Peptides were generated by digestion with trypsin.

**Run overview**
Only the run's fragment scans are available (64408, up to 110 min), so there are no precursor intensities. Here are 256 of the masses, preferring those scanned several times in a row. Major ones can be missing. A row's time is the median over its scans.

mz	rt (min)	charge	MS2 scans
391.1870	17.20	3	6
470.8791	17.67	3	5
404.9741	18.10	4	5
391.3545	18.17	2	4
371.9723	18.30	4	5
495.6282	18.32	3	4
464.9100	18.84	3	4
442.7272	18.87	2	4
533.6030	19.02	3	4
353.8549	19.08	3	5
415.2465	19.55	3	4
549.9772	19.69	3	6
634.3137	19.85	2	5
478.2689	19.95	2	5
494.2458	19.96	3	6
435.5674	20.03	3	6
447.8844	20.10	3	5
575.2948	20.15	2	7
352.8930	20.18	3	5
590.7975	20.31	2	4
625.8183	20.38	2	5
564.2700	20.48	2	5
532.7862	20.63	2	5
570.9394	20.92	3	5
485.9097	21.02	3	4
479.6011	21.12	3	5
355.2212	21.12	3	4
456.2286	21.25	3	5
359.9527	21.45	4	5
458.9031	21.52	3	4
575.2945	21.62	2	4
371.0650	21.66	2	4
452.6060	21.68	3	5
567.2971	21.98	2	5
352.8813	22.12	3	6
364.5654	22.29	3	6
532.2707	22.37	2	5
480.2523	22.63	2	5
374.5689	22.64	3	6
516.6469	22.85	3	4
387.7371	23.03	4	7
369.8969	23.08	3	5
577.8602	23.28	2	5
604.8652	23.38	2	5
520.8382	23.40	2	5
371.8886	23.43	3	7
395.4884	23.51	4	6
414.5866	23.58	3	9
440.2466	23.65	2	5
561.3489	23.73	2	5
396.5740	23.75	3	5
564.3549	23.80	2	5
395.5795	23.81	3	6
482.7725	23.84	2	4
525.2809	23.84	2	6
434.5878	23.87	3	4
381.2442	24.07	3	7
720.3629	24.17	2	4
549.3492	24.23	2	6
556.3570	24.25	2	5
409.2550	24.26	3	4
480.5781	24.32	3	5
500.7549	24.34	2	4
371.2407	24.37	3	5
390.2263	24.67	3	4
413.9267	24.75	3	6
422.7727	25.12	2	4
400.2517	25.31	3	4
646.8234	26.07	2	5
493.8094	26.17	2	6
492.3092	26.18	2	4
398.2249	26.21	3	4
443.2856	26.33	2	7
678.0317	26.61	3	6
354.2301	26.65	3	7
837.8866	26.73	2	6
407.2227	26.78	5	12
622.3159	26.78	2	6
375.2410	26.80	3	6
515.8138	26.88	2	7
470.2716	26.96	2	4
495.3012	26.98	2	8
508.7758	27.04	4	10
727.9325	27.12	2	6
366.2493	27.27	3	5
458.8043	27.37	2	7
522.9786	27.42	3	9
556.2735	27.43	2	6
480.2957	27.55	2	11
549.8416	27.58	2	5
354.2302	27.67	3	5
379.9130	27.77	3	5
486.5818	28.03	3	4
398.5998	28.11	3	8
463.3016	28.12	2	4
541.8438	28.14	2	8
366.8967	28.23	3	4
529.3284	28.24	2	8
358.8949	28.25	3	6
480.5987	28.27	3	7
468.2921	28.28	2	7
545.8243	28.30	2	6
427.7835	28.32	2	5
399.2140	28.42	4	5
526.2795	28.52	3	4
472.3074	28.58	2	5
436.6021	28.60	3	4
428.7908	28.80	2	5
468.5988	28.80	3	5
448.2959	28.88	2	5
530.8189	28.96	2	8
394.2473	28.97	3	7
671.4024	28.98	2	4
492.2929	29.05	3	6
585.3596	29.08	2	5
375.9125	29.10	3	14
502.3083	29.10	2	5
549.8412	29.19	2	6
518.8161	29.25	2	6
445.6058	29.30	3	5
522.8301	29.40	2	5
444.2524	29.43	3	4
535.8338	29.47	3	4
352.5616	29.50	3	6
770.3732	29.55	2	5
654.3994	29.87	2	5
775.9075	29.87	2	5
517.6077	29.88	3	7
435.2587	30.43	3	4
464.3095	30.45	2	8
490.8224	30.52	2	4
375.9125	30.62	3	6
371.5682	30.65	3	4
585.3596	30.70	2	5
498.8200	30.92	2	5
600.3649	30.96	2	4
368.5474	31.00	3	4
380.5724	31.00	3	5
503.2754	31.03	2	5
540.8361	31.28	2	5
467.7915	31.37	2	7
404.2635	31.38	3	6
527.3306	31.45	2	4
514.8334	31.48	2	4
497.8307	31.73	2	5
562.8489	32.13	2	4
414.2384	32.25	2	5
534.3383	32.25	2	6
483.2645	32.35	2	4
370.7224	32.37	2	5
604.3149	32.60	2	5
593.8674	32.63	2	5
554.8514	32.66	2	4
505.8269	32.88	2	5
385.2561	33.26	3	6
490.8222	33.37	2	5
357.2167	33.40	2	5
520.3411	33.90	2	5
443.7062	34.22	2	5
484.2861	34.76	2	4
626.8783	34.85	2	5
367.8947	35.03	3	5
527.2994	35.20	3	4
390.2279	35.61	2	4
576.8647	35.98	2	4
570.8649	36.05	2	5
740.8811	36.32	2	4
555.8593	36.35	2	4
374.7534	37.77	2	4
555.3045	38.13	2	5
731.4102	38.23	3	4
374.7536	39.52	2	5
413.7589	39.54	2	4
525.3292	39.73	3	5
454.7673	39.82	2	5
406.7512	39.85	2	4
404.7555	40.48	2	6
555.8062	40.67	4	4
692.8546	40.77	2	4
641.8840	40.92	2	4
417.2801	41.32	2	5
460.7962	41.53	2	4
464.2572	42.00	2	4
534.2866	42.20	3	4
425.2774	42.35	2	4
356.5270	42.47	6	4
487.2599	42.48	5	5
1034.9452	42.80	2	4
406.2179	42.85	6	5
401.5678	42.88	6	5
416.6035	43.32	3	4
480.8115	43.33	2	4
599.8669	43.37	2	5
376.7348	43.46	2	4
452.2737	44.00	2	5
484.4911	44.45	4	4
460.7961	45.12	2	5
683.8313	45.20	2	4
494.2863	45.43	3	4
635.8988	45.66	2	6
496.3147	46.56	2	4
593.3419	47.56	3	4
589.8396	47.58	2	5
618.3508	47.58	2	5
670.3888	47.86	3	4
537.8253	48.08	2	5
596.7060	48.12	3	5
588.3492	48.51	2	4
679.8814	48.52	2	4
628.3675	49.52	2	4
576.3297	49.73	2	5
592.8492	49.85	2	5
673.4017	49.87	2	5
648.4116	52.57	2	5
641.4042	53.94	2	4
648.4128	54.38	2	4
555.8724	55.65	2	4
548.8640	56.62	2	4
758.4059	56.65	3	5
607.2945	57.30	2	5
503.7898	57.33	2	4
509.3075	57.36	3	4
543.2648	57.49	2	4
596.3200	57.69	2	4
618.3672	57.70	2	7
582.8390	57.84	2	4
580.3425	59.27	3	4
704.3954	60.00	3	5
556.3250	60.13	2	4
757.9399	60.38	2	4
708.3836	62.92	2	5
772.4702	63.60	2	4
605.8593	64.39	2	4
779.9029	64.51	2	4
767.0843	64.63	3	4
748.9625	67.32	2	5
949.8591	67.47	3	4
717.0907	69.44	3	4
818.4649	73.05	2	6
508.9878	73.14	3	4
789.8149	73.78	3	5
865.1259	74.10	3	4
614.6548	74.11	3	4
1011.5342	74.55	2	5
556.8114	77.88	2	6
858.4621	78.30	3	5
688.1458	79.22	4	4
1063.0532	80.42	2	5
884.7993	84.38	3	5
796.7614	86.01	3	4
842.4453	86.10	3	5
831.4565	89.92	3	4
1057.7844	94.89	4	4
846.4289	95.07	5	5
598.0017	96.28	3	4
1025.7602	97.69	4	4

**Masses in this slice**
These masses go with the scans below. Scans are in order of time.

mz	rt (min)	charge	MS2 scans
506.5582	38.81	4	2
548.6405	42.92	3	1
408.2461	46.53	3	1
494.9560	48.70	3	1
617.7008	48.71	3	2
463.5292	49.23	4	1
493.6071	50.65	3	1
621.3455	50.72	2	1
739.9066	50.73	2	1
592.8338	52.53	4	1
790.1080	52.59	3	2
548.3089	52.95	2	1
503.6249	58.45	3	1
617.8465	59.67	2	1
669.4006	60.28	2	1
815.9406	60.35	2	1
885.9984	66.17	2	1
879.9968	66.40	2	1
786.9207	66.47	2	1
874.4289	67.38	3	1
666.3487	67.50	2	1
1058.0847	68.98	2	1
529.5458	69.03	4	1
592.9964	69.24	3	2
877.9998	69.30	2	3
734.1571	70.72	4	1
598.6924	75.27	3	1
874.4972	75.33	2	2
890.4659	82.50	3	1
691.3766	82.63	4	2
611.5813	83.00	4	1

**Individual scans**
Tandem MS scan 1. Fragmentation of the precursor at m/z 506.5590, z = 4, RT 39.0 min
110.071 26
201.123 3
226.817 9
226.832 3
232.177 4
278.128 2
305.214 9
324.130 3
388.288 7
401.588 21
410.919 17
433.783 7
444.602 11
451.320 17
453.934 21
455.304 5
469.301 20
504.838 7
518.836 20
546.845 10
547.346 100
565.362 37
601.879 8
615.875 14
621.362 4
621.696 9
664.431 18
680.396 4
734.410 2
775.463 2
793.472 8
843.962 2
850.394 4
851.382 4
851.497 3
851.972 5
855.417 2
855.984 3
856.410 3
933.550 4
Possible identities:
* [TMTpro]-EK[TMTpro]AVGHEVNK[TMTpro] 99%
Interpreted peaks: 110.071 is immonium H, 305.214 is whole tag, 324.130 is int. GHE, 410.919 is b6^3, 433.783 is b2^2, 451.320 is y1, 453.934 is b7^3, 469.301 is b3^2, 518.836 is b4^2, 547.346 is b5^2, 565.362 is y2, 615.875 is b6^2, 664.431 is y3, 680.396 is b7^2, 775.463 is y4-H2O, 793.472 is y4

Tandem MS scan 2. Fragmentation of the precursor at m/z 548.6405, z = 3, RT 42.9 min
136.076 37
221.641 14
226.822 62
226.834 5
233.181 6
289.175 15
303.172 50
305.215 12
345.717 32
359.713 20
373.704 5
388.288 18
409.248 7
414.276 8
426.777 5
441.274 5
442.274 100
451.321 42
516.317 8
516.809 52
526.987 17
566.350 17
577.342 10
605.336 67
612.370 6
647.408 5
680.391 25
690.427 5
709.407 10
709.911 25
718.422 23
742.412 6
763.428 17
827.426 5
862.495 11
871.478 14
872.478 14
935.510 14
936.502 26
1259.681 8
Possible identities:
* [TMTpro]-HYIVM[Oxidation]NDK[TMTpro] 99%
Interpreted peaks: 136.076 is immonium Y, 221.641 is b1^2, 303.172 is b2^2, 305.215 is whole tag, 359.713 is b3^2, 409.248 is b4^2, 414.276 is a1, 442.274 is b1, 451.321 is y1, 566.350 is y2, 577.342 is a2, 605.336 is b2, 680.391 is y3, 690.427 is a3, 718.422 is b3, 763.428 is y4-CH4SO, 827.426 is y4, 862.495 is y5-CH4SO

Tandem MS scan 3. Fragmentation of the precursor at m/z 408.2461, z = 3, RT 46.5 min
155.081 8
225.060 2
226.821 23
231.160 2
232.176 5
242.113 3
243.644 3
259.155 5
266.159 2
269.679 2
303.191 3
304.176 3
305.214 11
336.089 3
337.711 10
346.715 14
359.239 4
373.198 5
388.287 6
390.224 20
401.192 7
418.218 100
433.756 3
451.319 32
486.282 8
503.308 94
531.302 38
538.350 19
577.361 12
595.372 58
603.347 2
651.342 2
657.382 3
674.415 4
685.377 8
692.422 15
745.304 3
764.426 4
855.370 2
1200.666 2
Possible identities:
* RFNIPGSK[TMTpro] 99%
Interpreted peaks: 155.081 is int. PG, 242.113 is int. PGS, 269.679 is y2^2, 304.176 is b2, 305.214 is whole tag, 337.711 is y4-H2O^2, 346.715 is y4^2, 390.224 is a3, 401.192 is b3-NH3, 418.218 is b3, 451.319 is y1, 503.308 is a4, 531.302 is b4, 538.350 is y2, 577.361 is y3-H2O, 595.372 is y3, 657.382 is a6, 674.415 is y4-H2O, 685.377 is b6, 692.422 is y4

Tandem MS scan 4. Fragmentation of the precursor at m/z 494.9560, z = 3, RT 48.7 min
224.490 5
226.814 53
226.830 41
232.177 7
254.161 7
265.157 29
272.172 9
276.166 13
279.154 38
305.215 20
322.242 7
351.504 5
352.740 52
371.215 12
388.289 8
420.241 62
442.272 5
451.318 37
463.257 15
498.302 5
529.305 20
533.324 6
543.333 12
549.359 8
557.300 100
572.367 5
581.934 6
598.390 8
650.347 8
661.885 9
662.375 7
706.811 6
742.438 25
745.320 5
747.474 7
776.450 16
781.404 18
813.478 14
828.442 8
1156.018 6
Possible identities:
* [TMTpro]-DHIAGSFK[TMTpro] 45%
* [TMTpro]-DHLAGSFK[TMTpro] 45%
Mass alone cannot separate the I and L versions.
Interpreted peaks under the best match: 279.154 is b2^2, 305.215 is whole tag, 371.215 is b4^2, 420.241 is b1, 451.318 is y1, 529.305 is a2, 557.300 is b2, 598.390 is y2, 742.438 is y4, 813.478 is y5

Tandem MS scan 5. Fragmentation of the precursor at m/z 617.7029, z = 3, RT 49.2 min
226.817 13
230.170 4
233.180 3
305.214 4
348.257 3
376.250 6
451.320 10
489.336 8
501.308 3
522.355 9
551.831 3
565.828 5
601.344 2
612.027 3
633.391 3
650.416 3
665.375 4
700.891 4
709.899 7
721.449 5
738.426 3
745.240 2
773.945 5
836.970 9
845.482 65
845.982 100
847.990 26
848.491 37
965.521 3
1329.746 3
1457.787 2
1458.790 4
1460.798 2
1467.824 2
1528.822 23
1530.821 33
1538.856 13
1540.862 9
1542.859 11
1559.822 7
Possible identities:
* [TMTpro]-AIQIRDEAQAK[TMTpro] 99%
Interpreted peaks: 305.214 is whole tag, 348.257 is a1, 376.250 is b1, 451.320 is y1, 489.336 is b2, 501.308 is b6^2, 522.355 is y2, 565.828 is b7^2, 601.344 is b8^2, 612.027 is prec-NH3^3, 633.391 is y3-NH3, 650.416 is y3, 665.375 is b9^2, 700.891 is b10^2, 721.449 is y4, 738.426 is y10^2, 965.521 is y6, 1329.746 is b9

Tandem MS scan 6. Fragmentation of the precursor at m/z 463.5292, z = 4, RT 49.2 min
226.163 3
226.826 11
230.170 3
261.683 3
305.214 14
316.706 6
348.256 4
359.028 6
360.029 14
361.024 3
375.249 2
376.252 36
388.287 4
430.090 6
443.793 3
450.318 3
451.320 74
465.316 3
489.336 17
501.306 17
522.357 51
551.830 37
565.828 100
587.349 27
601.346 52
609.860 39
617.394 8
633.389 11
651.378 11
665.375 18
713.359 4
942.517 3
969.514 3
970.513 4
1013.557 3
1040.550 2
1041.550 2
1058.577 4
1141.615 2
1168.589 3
The same neutral mass as scan 5, at another charge and at about the same time. Recurring here: scan 5's b1, b2, b6^2, b7^2, b8^2, b9^2, y1 and y2.
Possible identities:
* [TMTpro]-AIQIRDEAQAK[TMTpro] 99%
Interpreted peaks: 226.163 is y1^2, 261.683 is y2^2, 305.214 is whole tag, 348.256 is a1, 376.252 is b1, 443.793 is b5^2, 451.320 is y1, 489.336 is b2, 501.306 is b6^2, 522.357 is y2, 565.828 is b7^2, 601.346 is b8^2, 617.394 is b3, 633.389 is y3-NH3, 665.375 is b9^2

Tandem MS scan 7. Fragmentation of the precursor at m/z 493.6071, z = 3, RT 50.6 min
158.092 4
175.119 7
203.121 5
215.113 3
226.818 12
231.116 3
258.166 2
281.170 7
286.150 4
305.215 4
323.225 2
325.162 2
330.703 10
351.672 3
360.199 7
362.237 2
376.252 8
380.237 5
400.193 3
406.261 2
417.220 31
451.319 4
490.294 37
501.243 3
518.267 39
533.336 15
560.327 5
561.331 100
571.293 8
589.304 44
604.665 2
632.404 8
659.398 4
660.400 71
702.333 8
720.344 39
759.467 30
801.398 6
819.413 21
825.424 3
Possible identities:
* [TMTpro]-ANAVVMATGGAGR 99%
Interpreted peaks: 158.092 is y1-NH3, 175.119 is y1, 203.121 is int. VM-CO, 215.113 is y2-NH3, 231.116 is int. VM, 286.150 is y3-NH3, 305.215 is whole tag, 351.672 is y8-H2O^2, 360.199 is y4, 376.252 is b1, 400.193 is y5-NH3, 417.220 is y5, 490.294 is b2, 501.243 is y6-NH3, 518.267 is y6, 533.336 is a3, 561.331 is b3, 571.293 is y7-H2O, 589.304 is y7, 632.404 is a4, 660.400 is b4, 702.333 is y8-H2O, 720.344 is y8, 759.467 is b5, 801.398 is y9-H2O, 819.413 is y9

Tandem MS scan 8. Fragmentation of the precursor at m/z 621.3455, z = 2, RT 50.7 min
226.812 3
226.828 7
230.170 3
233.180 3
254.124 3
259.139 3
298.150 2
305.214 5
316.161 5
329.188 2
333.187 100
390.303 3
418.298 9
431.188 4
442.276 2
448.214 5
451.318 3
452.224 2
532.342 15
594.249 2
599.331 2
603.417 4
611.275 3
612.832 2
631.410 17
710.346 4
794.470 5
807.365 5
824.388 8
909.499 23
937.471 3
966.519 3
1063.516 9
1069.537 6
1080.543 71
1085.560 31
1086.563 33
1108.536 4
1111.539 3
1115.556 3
Possible identities:
* [TMTpro]-LNVYDGTR 98%
Interpreted peaks: 259.139 is y2-NH3, 305.214 is whole tag, 316.161 is y3-NH3, 333.187 is y3, 390.303 is a1, 418.298 is b1, 431.188 is y4-NH3, 448.214 is y4, 532.342 is b2, 594.249 is y5-NH3, 603.417 is a3, 611.275 is y5, 612.832 is prec-NH3^2, 631.410 is b3, 710.346 is y6, 794.470 is b4, 807.365 is y7-NH3, 824.388 is y7, 909.499 is b5, 966.519 is b6

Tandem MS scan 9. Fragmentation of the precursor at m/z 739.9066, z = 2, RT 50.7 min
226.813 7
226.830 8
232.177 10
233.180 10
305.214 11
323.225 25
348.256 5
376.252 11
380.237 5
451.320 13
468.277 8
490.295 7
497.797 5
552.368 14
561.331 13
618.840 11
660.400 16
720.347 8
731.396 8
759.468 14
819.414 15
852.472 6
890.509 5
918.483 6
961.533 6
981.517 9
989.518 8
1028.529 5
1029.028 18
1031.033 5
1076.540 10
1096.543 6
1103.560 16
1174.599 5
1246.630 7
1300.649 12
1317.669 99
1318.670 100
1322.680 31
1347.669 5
The same neutral mass as scan 7, in a different charge state and at about the same time. Recurring here: scan 7's b1, b2, b3, b4, b5, y8 and y9.
Possible identities:
* [TMTpro]-ANAVVMATGGAGR 99%
Interpreted peaks: 305.214 is whole tag, 348.256 is a1, 376.252 is b1, 490.295 is b2, 561.331 is b3, 660.400 is b4, 720.347 is y8, 731.396 is prec-NH3^2, 759.468 is b5, 819.414 is y9, 890.509 is b6, 918.483 is y10, 989.518 is y11, 1103.560 is y12

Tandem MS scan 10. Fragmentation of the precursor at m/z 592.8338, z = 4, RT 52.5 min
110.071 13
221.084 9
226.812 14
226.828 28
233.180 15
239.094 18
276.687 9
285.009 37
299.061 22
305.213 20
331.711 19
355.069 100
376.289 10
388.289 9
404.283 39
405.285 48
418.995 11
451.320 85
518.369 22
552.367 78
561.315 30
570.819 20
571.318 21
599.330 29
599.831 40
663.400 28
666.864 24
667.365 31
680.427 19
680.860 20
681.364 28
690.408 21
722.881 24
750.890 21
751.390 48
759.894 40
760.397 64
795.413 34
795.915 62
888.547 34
Possible identities:
* [TMTpro]-VTGQVVHDGYTGAVQTK[TMTpro] 99%
Interpreted peaks: 110.071 is immonium H, 276.687 is y2^2, 305.213 is whole tag, 331.711 is y3-H2O^2, 376.289 is a1, 404.283 is b1, 451.320 is y1, 552.367 is y2, 570.819 is b8^2, 571.318 is b8^2 13C, 599.330 is b9^2, 599.831 is b9^2 13C, 663.400 is y3-NH3, 680.427 is y3, 680.860 is b10^2, 681.364 is b10^2 13C, 690.408 is b4, 750.890 is b12-H2O^2, 759.894 is b12^2, 760.397 is b12^2 13C, 795.413 is b13^2, 795.915 is b13^2 13C, 888.547 is b6

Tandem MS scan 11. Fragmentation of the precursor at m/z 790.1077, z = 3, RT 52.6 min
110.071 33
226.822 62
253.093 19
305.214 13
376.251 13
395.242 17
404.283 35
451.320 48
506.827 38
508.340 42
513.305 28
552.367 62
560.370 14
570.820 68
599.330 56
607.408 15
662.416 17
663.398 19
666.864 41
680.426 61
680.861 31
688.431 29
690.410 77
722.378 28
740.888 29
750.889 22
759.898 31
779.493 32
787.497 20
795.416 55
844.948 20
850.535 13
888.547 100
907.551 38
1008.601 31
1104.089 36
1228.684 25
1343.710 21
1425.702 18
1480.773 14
Same neutral mass as scan 10, in a different charge state and at about the same time. Shared peaks include that scan's b8^2, b9^2, b10^2, b12^2, b13^2, y1, y2 and y3.
Possible identities:
* [TMTpro]-VTGQVVHDGYTGAVQTK[TMTpro] 99%
Interpreted peaks: 110.071 is immonium H, 253.093 is int. HD, 305.214 is whole tag, 404.283 is b1, 451.320 is y1, 513.305 is b7^2, 552.367 is y2, 570.820 is b8^2, 599.330 is b9^2, 662.416 is y3-H2O, 663.398 is y3-NH3, 680.426 is y3, 680.861 is b10^2, 690.410 is b4, 722.378 is b11-H2O^2, 740.888 is y11^2, 750.889 is b12-H2O^2, 759.898 is b12^2, 779.493 is y4, 795.416 is b13^2, 844.948 is b14^2, 850.535 is y5, 888.547 is b6, 907.551 is y6, 1008.601 is y7, 1228.684 is y9, 1343.710 is y10, 1480.773 is y11

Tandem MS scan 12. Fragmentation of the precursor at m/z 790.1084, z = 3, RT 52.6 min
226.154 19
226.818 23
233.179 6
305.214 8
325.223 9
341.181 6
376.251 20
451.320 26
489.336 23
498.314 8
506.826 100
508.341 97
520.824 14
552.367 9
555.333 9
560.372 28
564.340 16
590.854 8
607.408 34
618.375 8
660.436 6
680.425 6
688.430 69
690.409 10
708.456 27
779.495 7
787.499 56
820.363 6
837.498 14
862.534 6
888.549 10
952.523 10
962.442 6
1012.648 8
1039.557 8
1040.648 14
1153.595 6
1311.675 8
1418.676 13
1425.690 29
The same precursor as scan 11 and at about the same time. Shared peaks include scan 11's b4, b6, y1, y2, y3 and y4.
Possible identities:
* [TMTpro]-VTGQVVHDGYTGAVQTK[TMTpro] 90%
Interpreted peaks: 305.214 is whole tag, 451.320 is y1, 552.367 is y2, 680.425 is y3, 690.409 is b4, 779.495 is y4, 888.549 is b6

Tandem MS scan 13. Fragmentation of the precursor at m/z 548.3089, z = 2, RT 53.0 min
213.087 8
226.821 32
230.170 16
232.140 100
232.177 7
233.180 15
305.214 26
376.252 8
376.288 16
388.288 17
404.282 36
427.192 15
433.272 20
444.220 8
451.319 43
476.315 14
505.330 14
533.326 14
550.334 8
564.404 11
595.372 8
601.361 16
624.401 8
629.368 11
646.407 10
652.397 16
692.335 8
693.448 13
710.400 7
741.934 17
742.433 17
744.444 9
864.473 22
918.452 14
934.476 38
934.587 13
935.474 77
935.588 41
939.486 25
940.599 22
Possible identities:
* [TMTpro]-VTFPDGR 80%
Interpreted peaks: 232.140 is y2, 305.214 is whole tag, 376.288 is a1, 404.282 is b1, 427.192 is y4-NH3, 444.220 is y4, 505.330 is b2, 624.401 is a3, 652.397 is b3, 692.335 is y6, 864.473 is b5

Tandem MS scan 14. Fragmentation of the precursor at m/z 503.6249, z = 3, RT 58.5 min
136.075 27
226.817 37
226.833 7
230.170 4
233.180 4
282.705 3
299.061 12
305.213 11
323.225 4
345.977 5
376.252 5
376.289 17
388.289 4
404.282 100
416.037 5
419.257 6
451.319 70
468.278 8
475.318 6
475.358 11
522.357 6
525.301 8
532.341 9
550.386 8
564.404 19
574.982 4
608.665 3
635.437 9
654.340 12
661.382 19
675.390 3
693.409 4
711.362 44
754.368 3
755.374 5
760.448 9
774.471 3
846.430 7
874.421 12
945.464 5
Possible identities:
* [TMTpro]-YGEGYALK[TMTpro] 99%
Interpreted peaks: 136.075 is immonium Y, 282.705 is y2^2, 305.213 is whole tag, 451.319 is y1, 468.278 is b1, 525.301 is b2, 564.404 is y2, 635.437 is y3, 654.340 is b3, 711.362 is b4, 846.430 is a5, 874.421 is b5, 945.464 is b6

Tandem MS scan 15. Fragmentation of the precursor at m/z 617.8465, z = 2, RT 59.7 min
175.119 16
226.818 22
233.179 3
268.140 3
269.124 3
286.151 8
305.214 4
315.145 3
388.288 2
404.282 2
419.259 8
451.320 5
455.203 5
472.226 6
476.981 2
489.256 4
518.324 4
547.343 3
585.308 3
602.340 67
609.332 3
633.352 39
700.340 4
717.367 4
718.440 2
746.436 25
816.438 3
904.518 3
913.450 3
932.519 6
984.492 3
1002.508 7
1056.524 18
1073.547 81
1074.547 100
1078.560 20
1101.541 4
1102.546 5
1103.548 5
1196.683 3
Possible identities:
* [TMTpro]-NVDLWQR 99%
Interpreted peaks: 175.119 is y1, 286.151 is y2-NH3, 305.214 is whole tag, 419.259 is b1, 472.226 is y3-NH3, 489.256 is y3, 518.324 is b2, 585.308 is y4-NH3, 602.340 is y4, 609.332 is prec-NH3^2, 633.352 is b3, 700.340 is y5-NH3, 717.367 is y5, 718.440 is a4, 746.436 is b4, 816.438 is y6, 904.518 is a5, 932.519 is b5

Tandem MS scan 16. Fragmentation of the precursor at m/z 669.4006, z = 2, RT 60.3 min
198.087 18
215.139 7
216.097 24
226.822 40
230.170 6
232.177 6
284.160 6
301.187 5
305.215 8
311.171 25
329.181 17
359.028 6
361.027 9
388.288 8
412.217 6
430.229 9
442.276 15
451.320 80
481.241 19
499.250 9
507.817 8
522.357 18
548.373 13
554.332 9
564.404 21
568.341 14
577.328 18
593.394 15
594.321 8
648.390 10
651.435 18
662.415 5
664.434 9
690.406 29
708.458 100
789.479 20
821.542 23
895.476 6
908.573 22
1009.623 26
Possible identities:
* NTITSIGSLK[TMTpro] 99%
Interpreted peaks: 198.087 is b2-H2O, 215.139 is int. TI, 216.097 is b2, 301.187 is a3, 305.215 is whole tag, 311.171 is b3-H2O, 329.181 is b3, 412.217 is b4-H2O, 430.229 is b4, 451.320 is y1, 499.250 is b5-H2O, 564.404 is y2, 651.435 is y3, 708.458 is y4, 821.542 is y5, 908.573 is y6, 1009.623 is y7

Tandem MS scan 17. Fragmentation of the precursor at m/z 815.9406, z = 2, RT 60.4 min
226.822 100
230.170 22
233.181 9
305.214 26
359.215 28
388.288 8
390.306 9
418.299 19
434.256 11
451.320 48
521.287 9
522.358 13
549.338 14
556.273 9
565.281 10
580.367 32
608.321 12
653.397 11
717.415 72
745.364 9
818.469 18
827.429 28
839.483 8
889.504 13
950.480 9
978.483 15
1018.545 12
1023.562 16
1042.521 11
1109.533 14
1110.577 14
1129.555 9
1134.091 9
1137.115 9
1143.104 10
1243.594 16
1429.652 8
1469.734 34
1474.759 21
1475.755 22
Possible identities:
* [TMTpro]-SESPSWMAK[TMTpro] 99%
Interpreted peaks: 305.214 is whole tag, 451.320 is y1, 521.287 is b2, 522.358 is y2, 608.321 is b3, 653.397 is y3, 839.483 is y4, 978.483 is b6, 1023.562 is y6, 1109.533 is b7
Probably co-isolated: [TMTpro]-IMYDTNSNWEATHEK[TMTpro] [z=3] - 549.338 is b2, 580.367 is y2, 818.469 is y4, 827.429 is b4, 889.504 is y5, 1018.545 is y6, 1042.521 is b6, 1129.555 is b7, 1243.594 is b8

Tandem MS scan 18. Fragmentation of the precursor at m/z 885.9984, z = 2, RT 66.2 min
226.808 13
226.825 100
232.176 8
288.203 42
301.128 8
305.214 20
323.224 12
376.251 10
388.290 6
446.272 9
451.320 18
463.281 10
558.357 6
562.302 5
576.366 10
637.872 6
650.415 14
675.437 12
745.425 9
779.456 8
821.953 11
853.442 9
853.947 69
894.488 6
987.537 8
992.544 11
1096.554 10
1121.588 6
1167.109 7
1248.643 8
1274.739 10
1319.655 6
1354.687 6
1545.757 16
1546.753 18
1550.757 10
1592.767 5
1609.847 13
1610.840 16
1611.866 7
Possible identities:
* [TMTpro]-ASLVW[Oxidation]DEAQK[TMTpro] 90%
Interpreted peaks: 305.214 is whole tag, 376.251 is b1, 451.320 is y1, 463.281 is b2, 558.357 is b3-H2O, 576.366 is b3, 650.415 is y3, 675.437 is b4, 779.456 is y4, 894.488 is y5, 992.544 is b6, 1096.554 is y6, 1121.588 is b7

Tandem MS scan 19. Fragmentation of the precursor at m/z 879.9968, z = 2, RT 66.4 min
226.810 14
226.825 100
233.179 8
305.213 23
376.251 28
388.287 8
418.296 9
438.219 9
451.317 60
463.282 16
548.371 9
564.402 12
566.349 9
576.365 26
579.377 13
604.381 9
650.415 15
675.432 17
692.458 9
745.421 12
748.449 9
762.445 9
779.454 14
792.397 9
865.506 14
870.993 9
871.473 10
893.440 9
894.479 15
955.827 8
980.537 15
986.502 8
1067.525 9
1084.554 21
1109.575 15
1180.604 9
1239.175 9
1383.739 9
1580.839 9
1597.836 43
Compared with scan 18, this peptide measures about 12.00 Da lighter. Shared peaks include scan 18's b1, b2, b3, b4, y1, y3, y4 and y5. Moved by the same mass: that scan's b6 to 980.537, b7 to 1109.575, y6 to 1084.554.
Possible identities:
* [TMTpro]-ASLVW[Trp->Kynurenin]DEAQK[TMTpro] 90%
Interpreted peaks: 305.213 is whole tag, 376.251 is b1, 451.317 is y1, 463.282 is b2, 548.371 is a3, 576.365 is b3, 579.377 is y2, 650.415 is y3, 675.432 is b4, 779.454 is y4, 865.506 is b5, 870.993 is prec-H2O^2, 871.473 is prec-NH3^2, 894.479 is y5, 980.537 is b6, 1067.525 is y6-NH3, 1084.554 is y6, 1109.575 is b7, 1180.604 is b8, 1383.739 is y9

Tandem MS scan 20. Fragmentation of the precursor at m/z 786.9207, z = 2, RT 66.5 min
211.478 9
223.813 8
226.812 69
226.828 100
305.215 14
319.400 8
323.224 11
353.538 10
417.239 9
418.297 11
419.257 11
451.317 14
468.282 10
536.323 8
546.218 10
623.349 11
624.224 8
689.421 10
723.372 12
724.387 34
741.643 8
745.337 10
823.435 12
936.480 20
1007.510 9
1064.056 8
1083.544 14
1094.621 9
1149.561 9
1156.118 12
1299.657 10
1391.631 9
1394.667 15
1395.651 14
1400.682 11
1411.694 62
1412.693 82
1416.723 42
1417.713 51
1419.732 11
Possible identities:
* [TMTpro]-NAFSPESYVVR 90%
Interpreted peaks: 305.215 is whole tag, 419.257 is b1, 536.323 is y4, 623.349 is y5, 724.387 is b4, 936.480 is y8, 1083.544 is y9, 1299.657 is b9

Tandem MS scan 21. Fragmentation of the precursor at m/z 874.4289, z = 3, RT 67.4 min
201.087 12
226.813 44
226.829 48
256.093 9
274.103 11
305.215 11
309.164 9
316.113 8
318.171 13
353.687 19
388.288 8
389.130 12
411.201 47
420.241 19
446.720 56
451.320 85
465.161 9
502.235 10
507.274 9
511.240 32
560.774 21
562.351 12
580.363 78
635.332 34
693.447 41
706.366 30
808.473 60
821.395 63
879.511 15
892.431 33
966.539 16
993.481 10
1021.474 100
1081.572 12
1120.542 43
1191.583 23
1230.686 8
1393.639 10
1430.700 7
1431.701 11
Possible identities:
* [TMTpro]-DSQADAEVASDFDSADLEK[TMTpro] 99%
Interpreted peaks: 201.087 is int. AE, 256.093 is int. ASD-H2O, 274.103 is int. ASD, 305.215 is whole tag, 316.113 is int. DAE, 389.130 is int. DSAD, 420.241 is b1, 451.320 is y1, 465.161 is int. SDFD, 507.274 is b2, 562.351 is y2-H2O, 580.363 is y2, 635.332 is b3, 693.447 is y3, 706.366 is b4, 808.473 is y4, 821.395 is b5, 879.511 is y5, 892.431 is b6, 966.539 is y6, 993.481 is a7, 1021.474 is b7, 1081.572 is y7, 1120.542 is b8, 1191.583 is b9, 1393.639 is b11, 1430.700 is y10, 1431.701 is y10 13C

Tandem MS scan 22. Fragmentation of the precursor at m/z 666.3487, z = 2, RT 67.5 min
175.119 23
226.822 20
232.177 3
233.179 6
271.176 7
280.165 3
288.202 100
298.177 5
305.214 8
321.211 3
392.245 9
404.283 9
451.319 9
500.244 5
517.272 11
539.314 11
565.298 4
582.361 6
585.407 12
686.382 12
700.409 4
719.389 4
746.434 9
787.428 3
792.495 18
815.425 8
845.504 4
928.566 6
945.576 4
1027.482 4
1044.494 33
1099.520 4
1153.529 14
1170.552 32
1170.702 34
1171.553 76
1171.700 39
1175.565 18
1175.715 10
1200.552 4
Possible identities:
* [TMTpro]-SFFENDLR 99%
Interpreted peaks: 175.119 is y1, 271.176 is y2-NH3, 288.202 is y2, 305.214 is whole tag, 392.245 is b1, 500.244 is y4-NH3, 517.272 is y4, 539.314 is b2, 686.382 is b3, 787.428 is a4, 815.425 is b4, 1044.494 is b6

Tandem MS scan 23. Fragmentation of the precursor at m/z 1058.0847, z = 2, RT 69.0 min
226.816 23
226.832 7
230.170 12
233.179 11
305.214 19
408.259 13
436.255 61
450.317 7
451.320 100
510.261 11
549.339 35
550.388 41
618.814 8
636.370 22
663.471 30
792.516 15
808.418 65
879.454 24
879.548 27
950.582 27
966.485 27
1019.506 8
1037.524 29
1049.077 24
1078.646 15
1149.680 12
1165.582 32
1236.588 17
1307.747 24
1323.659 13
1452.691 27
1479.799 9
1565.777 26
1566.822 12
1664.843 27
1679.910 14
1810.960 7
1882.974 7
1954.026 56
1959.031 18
Possible identities:
* [TMTpro]-MLSGDASAQASELVK[TMTpro] 99%
Interpreted peaks: 305.214 is whole tag, 408.259 is a1, 436.255 is b1, 451.320 is y1, 549.339 is b2, 550.388 is y2, 636.370 is b3, 663.471 is y3, 792.516 is y4, 808.418 is b5, 879.454 is b6, 879.548 is y5, 950.582 is y6, 966.485 is b7, 1019.506 is b8-H2O, 1037.524 is b8, 1049.077 is prec-H2O^2, 1078.646 is y7, 1149.680 is y8, 1165.582 is b9, 1307.747 is y10, 1323.659 is b11, 1452.691 is b12, 1479.799 is y12, 1565.777 is b13, 1566.822 is y13, 1664.843 is b14, 1679.910 is y14

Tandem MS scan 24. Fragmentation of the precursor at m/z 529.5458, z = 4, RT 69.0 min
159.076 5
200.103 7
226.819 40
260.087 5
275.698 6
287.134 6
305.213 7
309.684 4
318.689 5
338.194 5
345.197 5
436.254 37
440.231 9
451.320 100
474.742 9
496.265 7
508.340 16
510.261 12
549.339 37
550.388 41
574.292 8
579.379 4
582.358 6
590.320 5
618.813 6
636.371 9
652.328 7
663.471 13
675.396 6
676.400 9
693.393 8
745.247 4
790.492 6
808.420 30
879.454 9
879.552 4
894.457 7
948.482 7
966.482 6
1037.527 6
The same neutral mass as scan 23, at another charge and at about the same time. Shared peaks include that scan's b5, b6, b7, b8, y1, y2, y3 and y5.
Possible identities:
* [TMTpro]-MLSGDASAQASELVK[TMTpro] 99%
Interpreted peaks: 159.076 is int. AS, 200.103 is int. AQ, 260.087 is int. SGD, 275.698 is y2^2, 287.134 is int. SAQ, 305.213 is whole tag, 436.254 is b1, 451.320 is y1, 549.339 is b2, 550.388 is y2, 636.371 is b3, 663.471 is y3, 693.393 is b4, 808.420 is b5, 879.454 is b6, 879.552 is y5, 948.482 is b7-H2O, 966.482 is b7, 1037.527 is b8

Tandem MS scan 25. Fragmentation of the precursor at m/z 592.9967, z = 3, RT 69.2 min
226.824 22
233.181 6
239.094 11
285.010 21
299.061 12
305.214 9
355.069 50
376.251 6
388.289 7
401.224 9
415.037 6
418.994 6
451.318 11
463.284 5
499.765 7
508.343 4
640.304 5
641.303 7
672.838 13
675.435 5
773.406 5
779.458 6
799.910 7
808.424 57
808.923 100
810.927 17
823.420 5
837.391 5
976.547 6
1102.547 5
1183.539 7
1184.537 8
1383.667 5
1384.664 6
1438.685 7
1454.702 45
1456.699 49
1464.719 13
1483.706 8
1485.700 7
Possible identities:
* [TMTpro]-ASLVWDEAQK[TMTpro] plus a sodium ion in place of a proton (+21.982 Da), site not determined 40%
Interpreted peaks: 305.214 is whole tag, 376.251 is b1, 401.224 is y4^2, 451.318 is y1, 463.284 is b2, 675.435 is b4, 976.547 is b6, 1102.547 is y6

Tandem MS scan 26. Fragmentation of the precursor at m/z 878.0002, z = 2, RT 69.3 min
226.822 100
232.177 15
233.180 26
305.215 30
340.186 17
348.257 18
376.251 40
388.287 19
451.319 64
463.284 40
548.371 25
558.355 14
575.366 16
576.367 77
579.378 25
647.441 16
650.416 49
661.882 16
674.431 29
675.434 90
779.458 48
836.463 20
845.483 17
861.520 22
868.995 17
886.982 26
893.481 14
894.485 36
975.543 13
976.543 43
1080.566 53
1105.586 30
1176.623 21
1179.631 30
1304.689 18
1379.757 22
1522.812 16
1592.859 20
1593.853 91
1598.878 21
Compared with scan 19, this peptide measures about 3.99 Da lighter. Recurring here: that scan's b2, b3, b4, y1, y2, y3, y4 and y5. Moved by the same mass: that scan's b5 to 861.520, b6 to 976.543, b7 to 1105.586, b8 to 1176.623, y6 to 1080.566.
Possible identities:
* [TMTpro]-ASLVWDEAQK[TMTpro] 99%
Interpreted peaks: 305.215 is whole tag, 348.257 is a1, 376.251 is b1, 451.319 is y1, 463.284 is b2, 548.371 is a3, 558.355 is b3-H2O, 576.367 is b3, 579.378 is y2, 647.441 is a4, 650.416 is y3, 675.434 is b4, 779.458 is y4, 861.520 is b5, 868.995 is prec-H2O^2, 894.485 is y5, 976.543 is b6, 1080.566 is y6, 1105.586 is b7, 1176.623 is b8, 1179.631 is y7, 1304.689 is b9, 1379.757 is y9

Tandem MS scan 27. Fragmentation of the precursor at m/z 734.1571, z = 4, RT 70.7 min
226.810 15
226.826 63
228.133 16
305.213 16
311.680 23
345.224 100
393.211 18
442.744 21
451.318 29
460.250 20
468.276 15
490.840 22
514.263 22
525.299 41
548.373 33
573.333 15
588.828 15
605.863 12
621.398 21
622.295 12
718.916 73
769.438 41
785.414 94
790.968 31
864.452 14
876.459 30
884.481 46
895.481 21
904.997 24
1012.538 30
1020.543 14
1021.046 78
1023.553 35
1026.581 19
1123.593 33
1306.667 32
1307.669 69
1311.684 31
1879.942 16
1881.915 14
Possible identities:
* [TMTpro]-YGPYVQLGDVTPEDDK[TMTpro]PK[TMTpro] 99%
Interpreted peaks: 305.213 is whole tag, 451.318 is y1, 468.276 is b1, 490.840 is y3^2, 525.299 is b2, 548.373 is y2, 605.863 is y5^2, 718.916 is y7^2, 769.438 is y8^2, 785.414 is b4, 884.481 is b5, 904.997 is y11^2, 1012.538 is b6

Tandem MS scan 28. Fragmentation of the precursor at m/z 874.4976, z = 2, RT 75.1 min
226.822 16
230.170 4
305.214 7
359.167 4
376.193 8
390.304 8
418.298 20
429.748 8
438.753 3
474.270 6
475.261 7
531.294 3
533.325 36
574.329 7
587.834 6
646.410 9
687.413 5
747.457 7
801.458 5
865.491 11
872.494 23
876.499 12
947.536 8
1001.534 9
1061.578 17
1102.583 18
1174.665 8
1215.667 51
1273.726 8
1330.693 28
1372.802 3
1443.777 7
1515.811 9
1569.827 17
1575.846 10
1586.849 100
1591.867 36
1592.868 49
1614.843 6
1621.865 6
Possible identities:
* [TMTpro]-LDLTEANIVVSGGR 99%
Interpreted peaks: 305.214 is whole tag, 359.167 is y4-NH3, 376.193 is y4, 390.304 is a1, 418.298 is b1, 475.261 is y5, 533.325 is b2, 574.329 is y6, 646.410 is b3, 687.413 is y7, 747.457 is b4, 801.458 is y8, 865.491 is prec-H2O^2, 872.494 is y9, 876.499 is b5, 947.536 is b6, 1001.534 is y10, 1061.578 is b7, 1102.583 is y11, 1174.665 is b8, 1215.667 is y12, 1273.726 is b9, 1330.693 is y13, 1372.802 is b10

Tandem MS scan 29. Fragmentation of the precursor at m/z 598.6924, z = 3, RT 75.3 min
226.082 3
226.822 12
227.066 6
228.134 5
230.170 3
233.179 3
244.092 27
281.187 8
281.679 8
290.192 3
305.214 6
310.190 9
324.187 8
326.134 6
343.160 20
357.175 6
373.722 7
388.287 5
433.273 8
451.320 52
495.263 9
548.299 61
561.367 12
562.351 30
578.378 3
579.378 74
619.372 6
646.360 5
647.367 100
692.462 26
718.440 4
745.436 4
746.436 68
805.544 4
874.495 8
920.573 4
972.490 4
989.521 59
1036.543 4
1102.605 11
Possible identities:
* [TMTpro]-QDVVQDLIQK[TMTpro] 99%
Interpreted peaks: 228.134 is int. VQ, 244.092 is int. QD, 281.679 is y2-NH3^2, 290.192 is y2^2, 305.214 is whole tag, 343.160 is int. VQD, 357.175 is int. QDL, 433.273 is b1, 451.320 is y1, 548.299 is b2, 561.367 is y2-H2O, 562.351 is y2-NH3, 579.378 is y2, 619.372 is a3, 647.367 is b3, 692.462 is y3, 718.440 is a4, 746.436 is b4, 805.544 is y4, 874.495 is b5, 920.573 is y5, 972.490 is b6-NH3, 989.521 is b6, 1102.605 is b7

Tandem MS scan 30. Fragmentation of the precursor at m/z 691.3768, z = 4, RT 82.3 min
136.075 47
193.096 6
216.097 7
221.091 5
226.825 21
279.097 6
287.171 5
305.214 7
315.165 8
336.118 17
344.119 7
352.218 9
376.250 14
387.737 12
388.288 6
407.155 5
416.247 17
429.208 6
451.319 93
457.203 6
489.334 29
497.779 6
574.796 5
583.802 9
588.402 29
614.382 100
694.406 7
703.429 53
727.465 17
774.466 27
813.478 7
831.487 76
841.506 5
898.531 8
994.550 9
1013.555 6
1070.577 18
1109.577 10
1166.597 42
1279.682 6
Possible identities:
* [TMTpro]-ALVDAGYDGIVSAGVGN[Deamidated]GNLYK[TMTpro] 98%
Interpreted peaks: 136.075 is immonium Y, 193.096 is int. GY-CO, 216.097 is int. SAG, 221.091 is int. GY, 279.097 is int. YD, 305.214 is whole tag, 315.165 is int. VSAG, 336.118 is int. GYD, 344.119 is int. GN[Deamidated]GN, 376.250 is b1, 407.155 is int. DAGY, 451.319 is y1, 489.334 is b2, 588.402 is b3, 614.382 is y2, 703.429 is b4, 727.465 is y3, 774.466 is b5, 813.478 is b6-H2O, 831.487 is b6, 841.506 is y4, 898.531 is y5, 994.550 is b7, 1013.555 is y6, 1070.577 is y7, 1109.577 is b8, 1166.597 is b9, 1279.682 is b10

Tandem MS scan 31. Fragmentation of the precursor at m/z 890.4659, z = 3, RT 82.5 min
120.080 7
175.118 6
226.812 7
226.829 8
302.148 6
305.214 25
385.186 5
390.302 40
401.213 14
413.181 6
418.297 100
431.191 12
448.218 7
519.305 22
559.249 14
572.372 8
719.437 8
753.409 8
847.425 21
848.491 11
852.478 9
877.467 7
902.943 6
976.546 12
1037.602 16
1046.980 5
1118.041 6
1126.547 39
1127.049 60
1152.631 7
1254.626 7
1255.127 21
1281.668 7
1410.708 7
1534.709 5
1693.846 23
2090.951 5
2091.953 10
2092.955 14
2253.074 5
Possible identities:
* [TMTpro]-IPGFEQPWEEDFGK[TMTpro]PER 99%
Interpreted peaks: 120.080 is immonium F, 175.118 is y1, 302.148 is int. PGF, 305.214 is whole tag, 390.302 is a1, 401.213 is y3, 413.181 is int. PWE, 418.297 is b1, 431.191 is int. PGFE, 519.305 is y6^2, 559.249 is int. PGFEQ, 572.372 is b3, 719.437 is b4, 847.425 is y11^2, 902.943 is y12-NH3^2, 976.546 is b6, 1037.602 is y6, 1118.041 is y16-NH3^2, 1126.547 is y16^2, 1127.049 is y16^2 13C, 1152.631 is y7, 1281.668 is y8, 1410.708 is y9, 1693.846 is y11

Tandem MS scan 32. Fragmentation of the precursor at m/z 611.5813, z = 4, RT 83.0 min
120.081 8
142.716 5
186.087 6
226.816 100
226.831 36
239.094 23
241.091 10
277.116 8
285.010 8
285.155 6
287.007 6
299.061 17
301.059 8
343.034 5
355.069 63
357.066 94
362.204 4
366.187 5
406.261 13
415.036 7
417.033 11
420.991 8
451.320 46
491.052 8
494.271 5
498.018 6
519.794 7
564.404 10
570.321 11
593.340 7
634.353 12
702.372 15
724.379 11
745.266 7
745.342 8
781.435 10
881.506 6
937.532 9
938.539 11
Possible identities: no peptide assigned

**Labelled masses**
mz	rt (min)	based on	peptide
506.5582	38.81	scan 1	[TMTpro]-EK[TMTpro]AVGHEVNK[TMTpro]
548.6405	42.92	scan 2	[TMTpro]-HYIVM[Oxidation]NDK[TMTpro]
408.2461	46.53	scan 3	RFNIPGSK[TMTpro]
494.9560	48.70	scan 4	[TMTpro]-DHIAGSFK[TMTpro] (I or L uncertain)
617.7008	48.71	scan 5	[TMTpro]-AIQIRDEAQAK[TMTpro]
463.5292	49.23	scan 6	[TMTpro]-AIQIRDEAQAK[TMTpro]
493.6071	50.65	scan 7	[TMTpro]-ANAVVMATGGAGR
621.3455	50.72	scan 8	[TMTpro]-LNVYDGTR
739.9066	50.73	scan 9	[TMTpro]-ANAVVMATGGAGR
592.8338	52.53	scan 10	[TMTpro]-VTGQVVHDGYTGAVQTK[TMTpro]
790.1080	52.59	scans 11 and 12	[TMTpro]-VTGQVVHDGYTGAVQTK[TMTpro]
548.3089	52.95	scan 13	[TMTpro]-VTFPDGR (uncertain)
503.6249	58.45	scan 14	[TMTpro]-YGEGYALK[TMTpro]
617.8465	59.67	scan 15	[TMTpro]-NVDLWQR
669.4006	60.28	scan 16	NTITSIGSLK[TMTpro]
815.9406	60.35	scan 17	[TMTpro]-SESPSWMAK[TMTpro]
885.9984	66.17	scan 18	[TMTpro]-ASLVW[Oxidation]DEAQK[TMTpro]
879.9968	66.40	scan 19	[TMTpro]-ASLVW[Trp->Kynurenin]DEAQK[TMTpro]
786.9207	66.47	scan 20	[TMTpro]-NAFSPESYVVR
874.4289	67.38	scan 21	[TMTpro]-DSQADAEVASDFDSADLEK[TMTpro]
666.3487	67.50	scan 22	[TMTpro]-SFFENDLR
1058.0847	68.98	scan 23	[TMTpro]-MLSGDASAQASELVK[TMTpro]
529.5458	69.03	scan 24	[TMTpro]-MLSGDASAQASELVK[TMTpro]
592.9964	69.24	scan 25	[TMTpro]-ASLVWDEAQK[TMTpro], carrying a sodium ion in place of a proton (+21.982 Da) at an undetermined site (only a guess)
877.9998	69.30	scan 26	[TMTpro]-ASLVWDEAQK[TMTpro]
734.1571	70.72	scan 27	[TMTpro]-YGPYVQLGDVTPEDDK[TMTpro]PK[TMTpro]
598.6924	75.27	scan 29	[TMTpro]-QDVVQDLIQK[TMTpro]
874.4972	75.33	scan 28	[TMTpro]-LDLTEANIVVSGGR
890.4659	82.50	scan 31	[TMTpro]-IPGFEQPWEEDFGK[TMTpro]PER
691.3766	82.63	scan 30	[TMTpro]-ALVDAGYDGIVSAGVGN[Deamidated]GNLYK[TMTpro]
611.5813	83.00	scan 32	unlabelled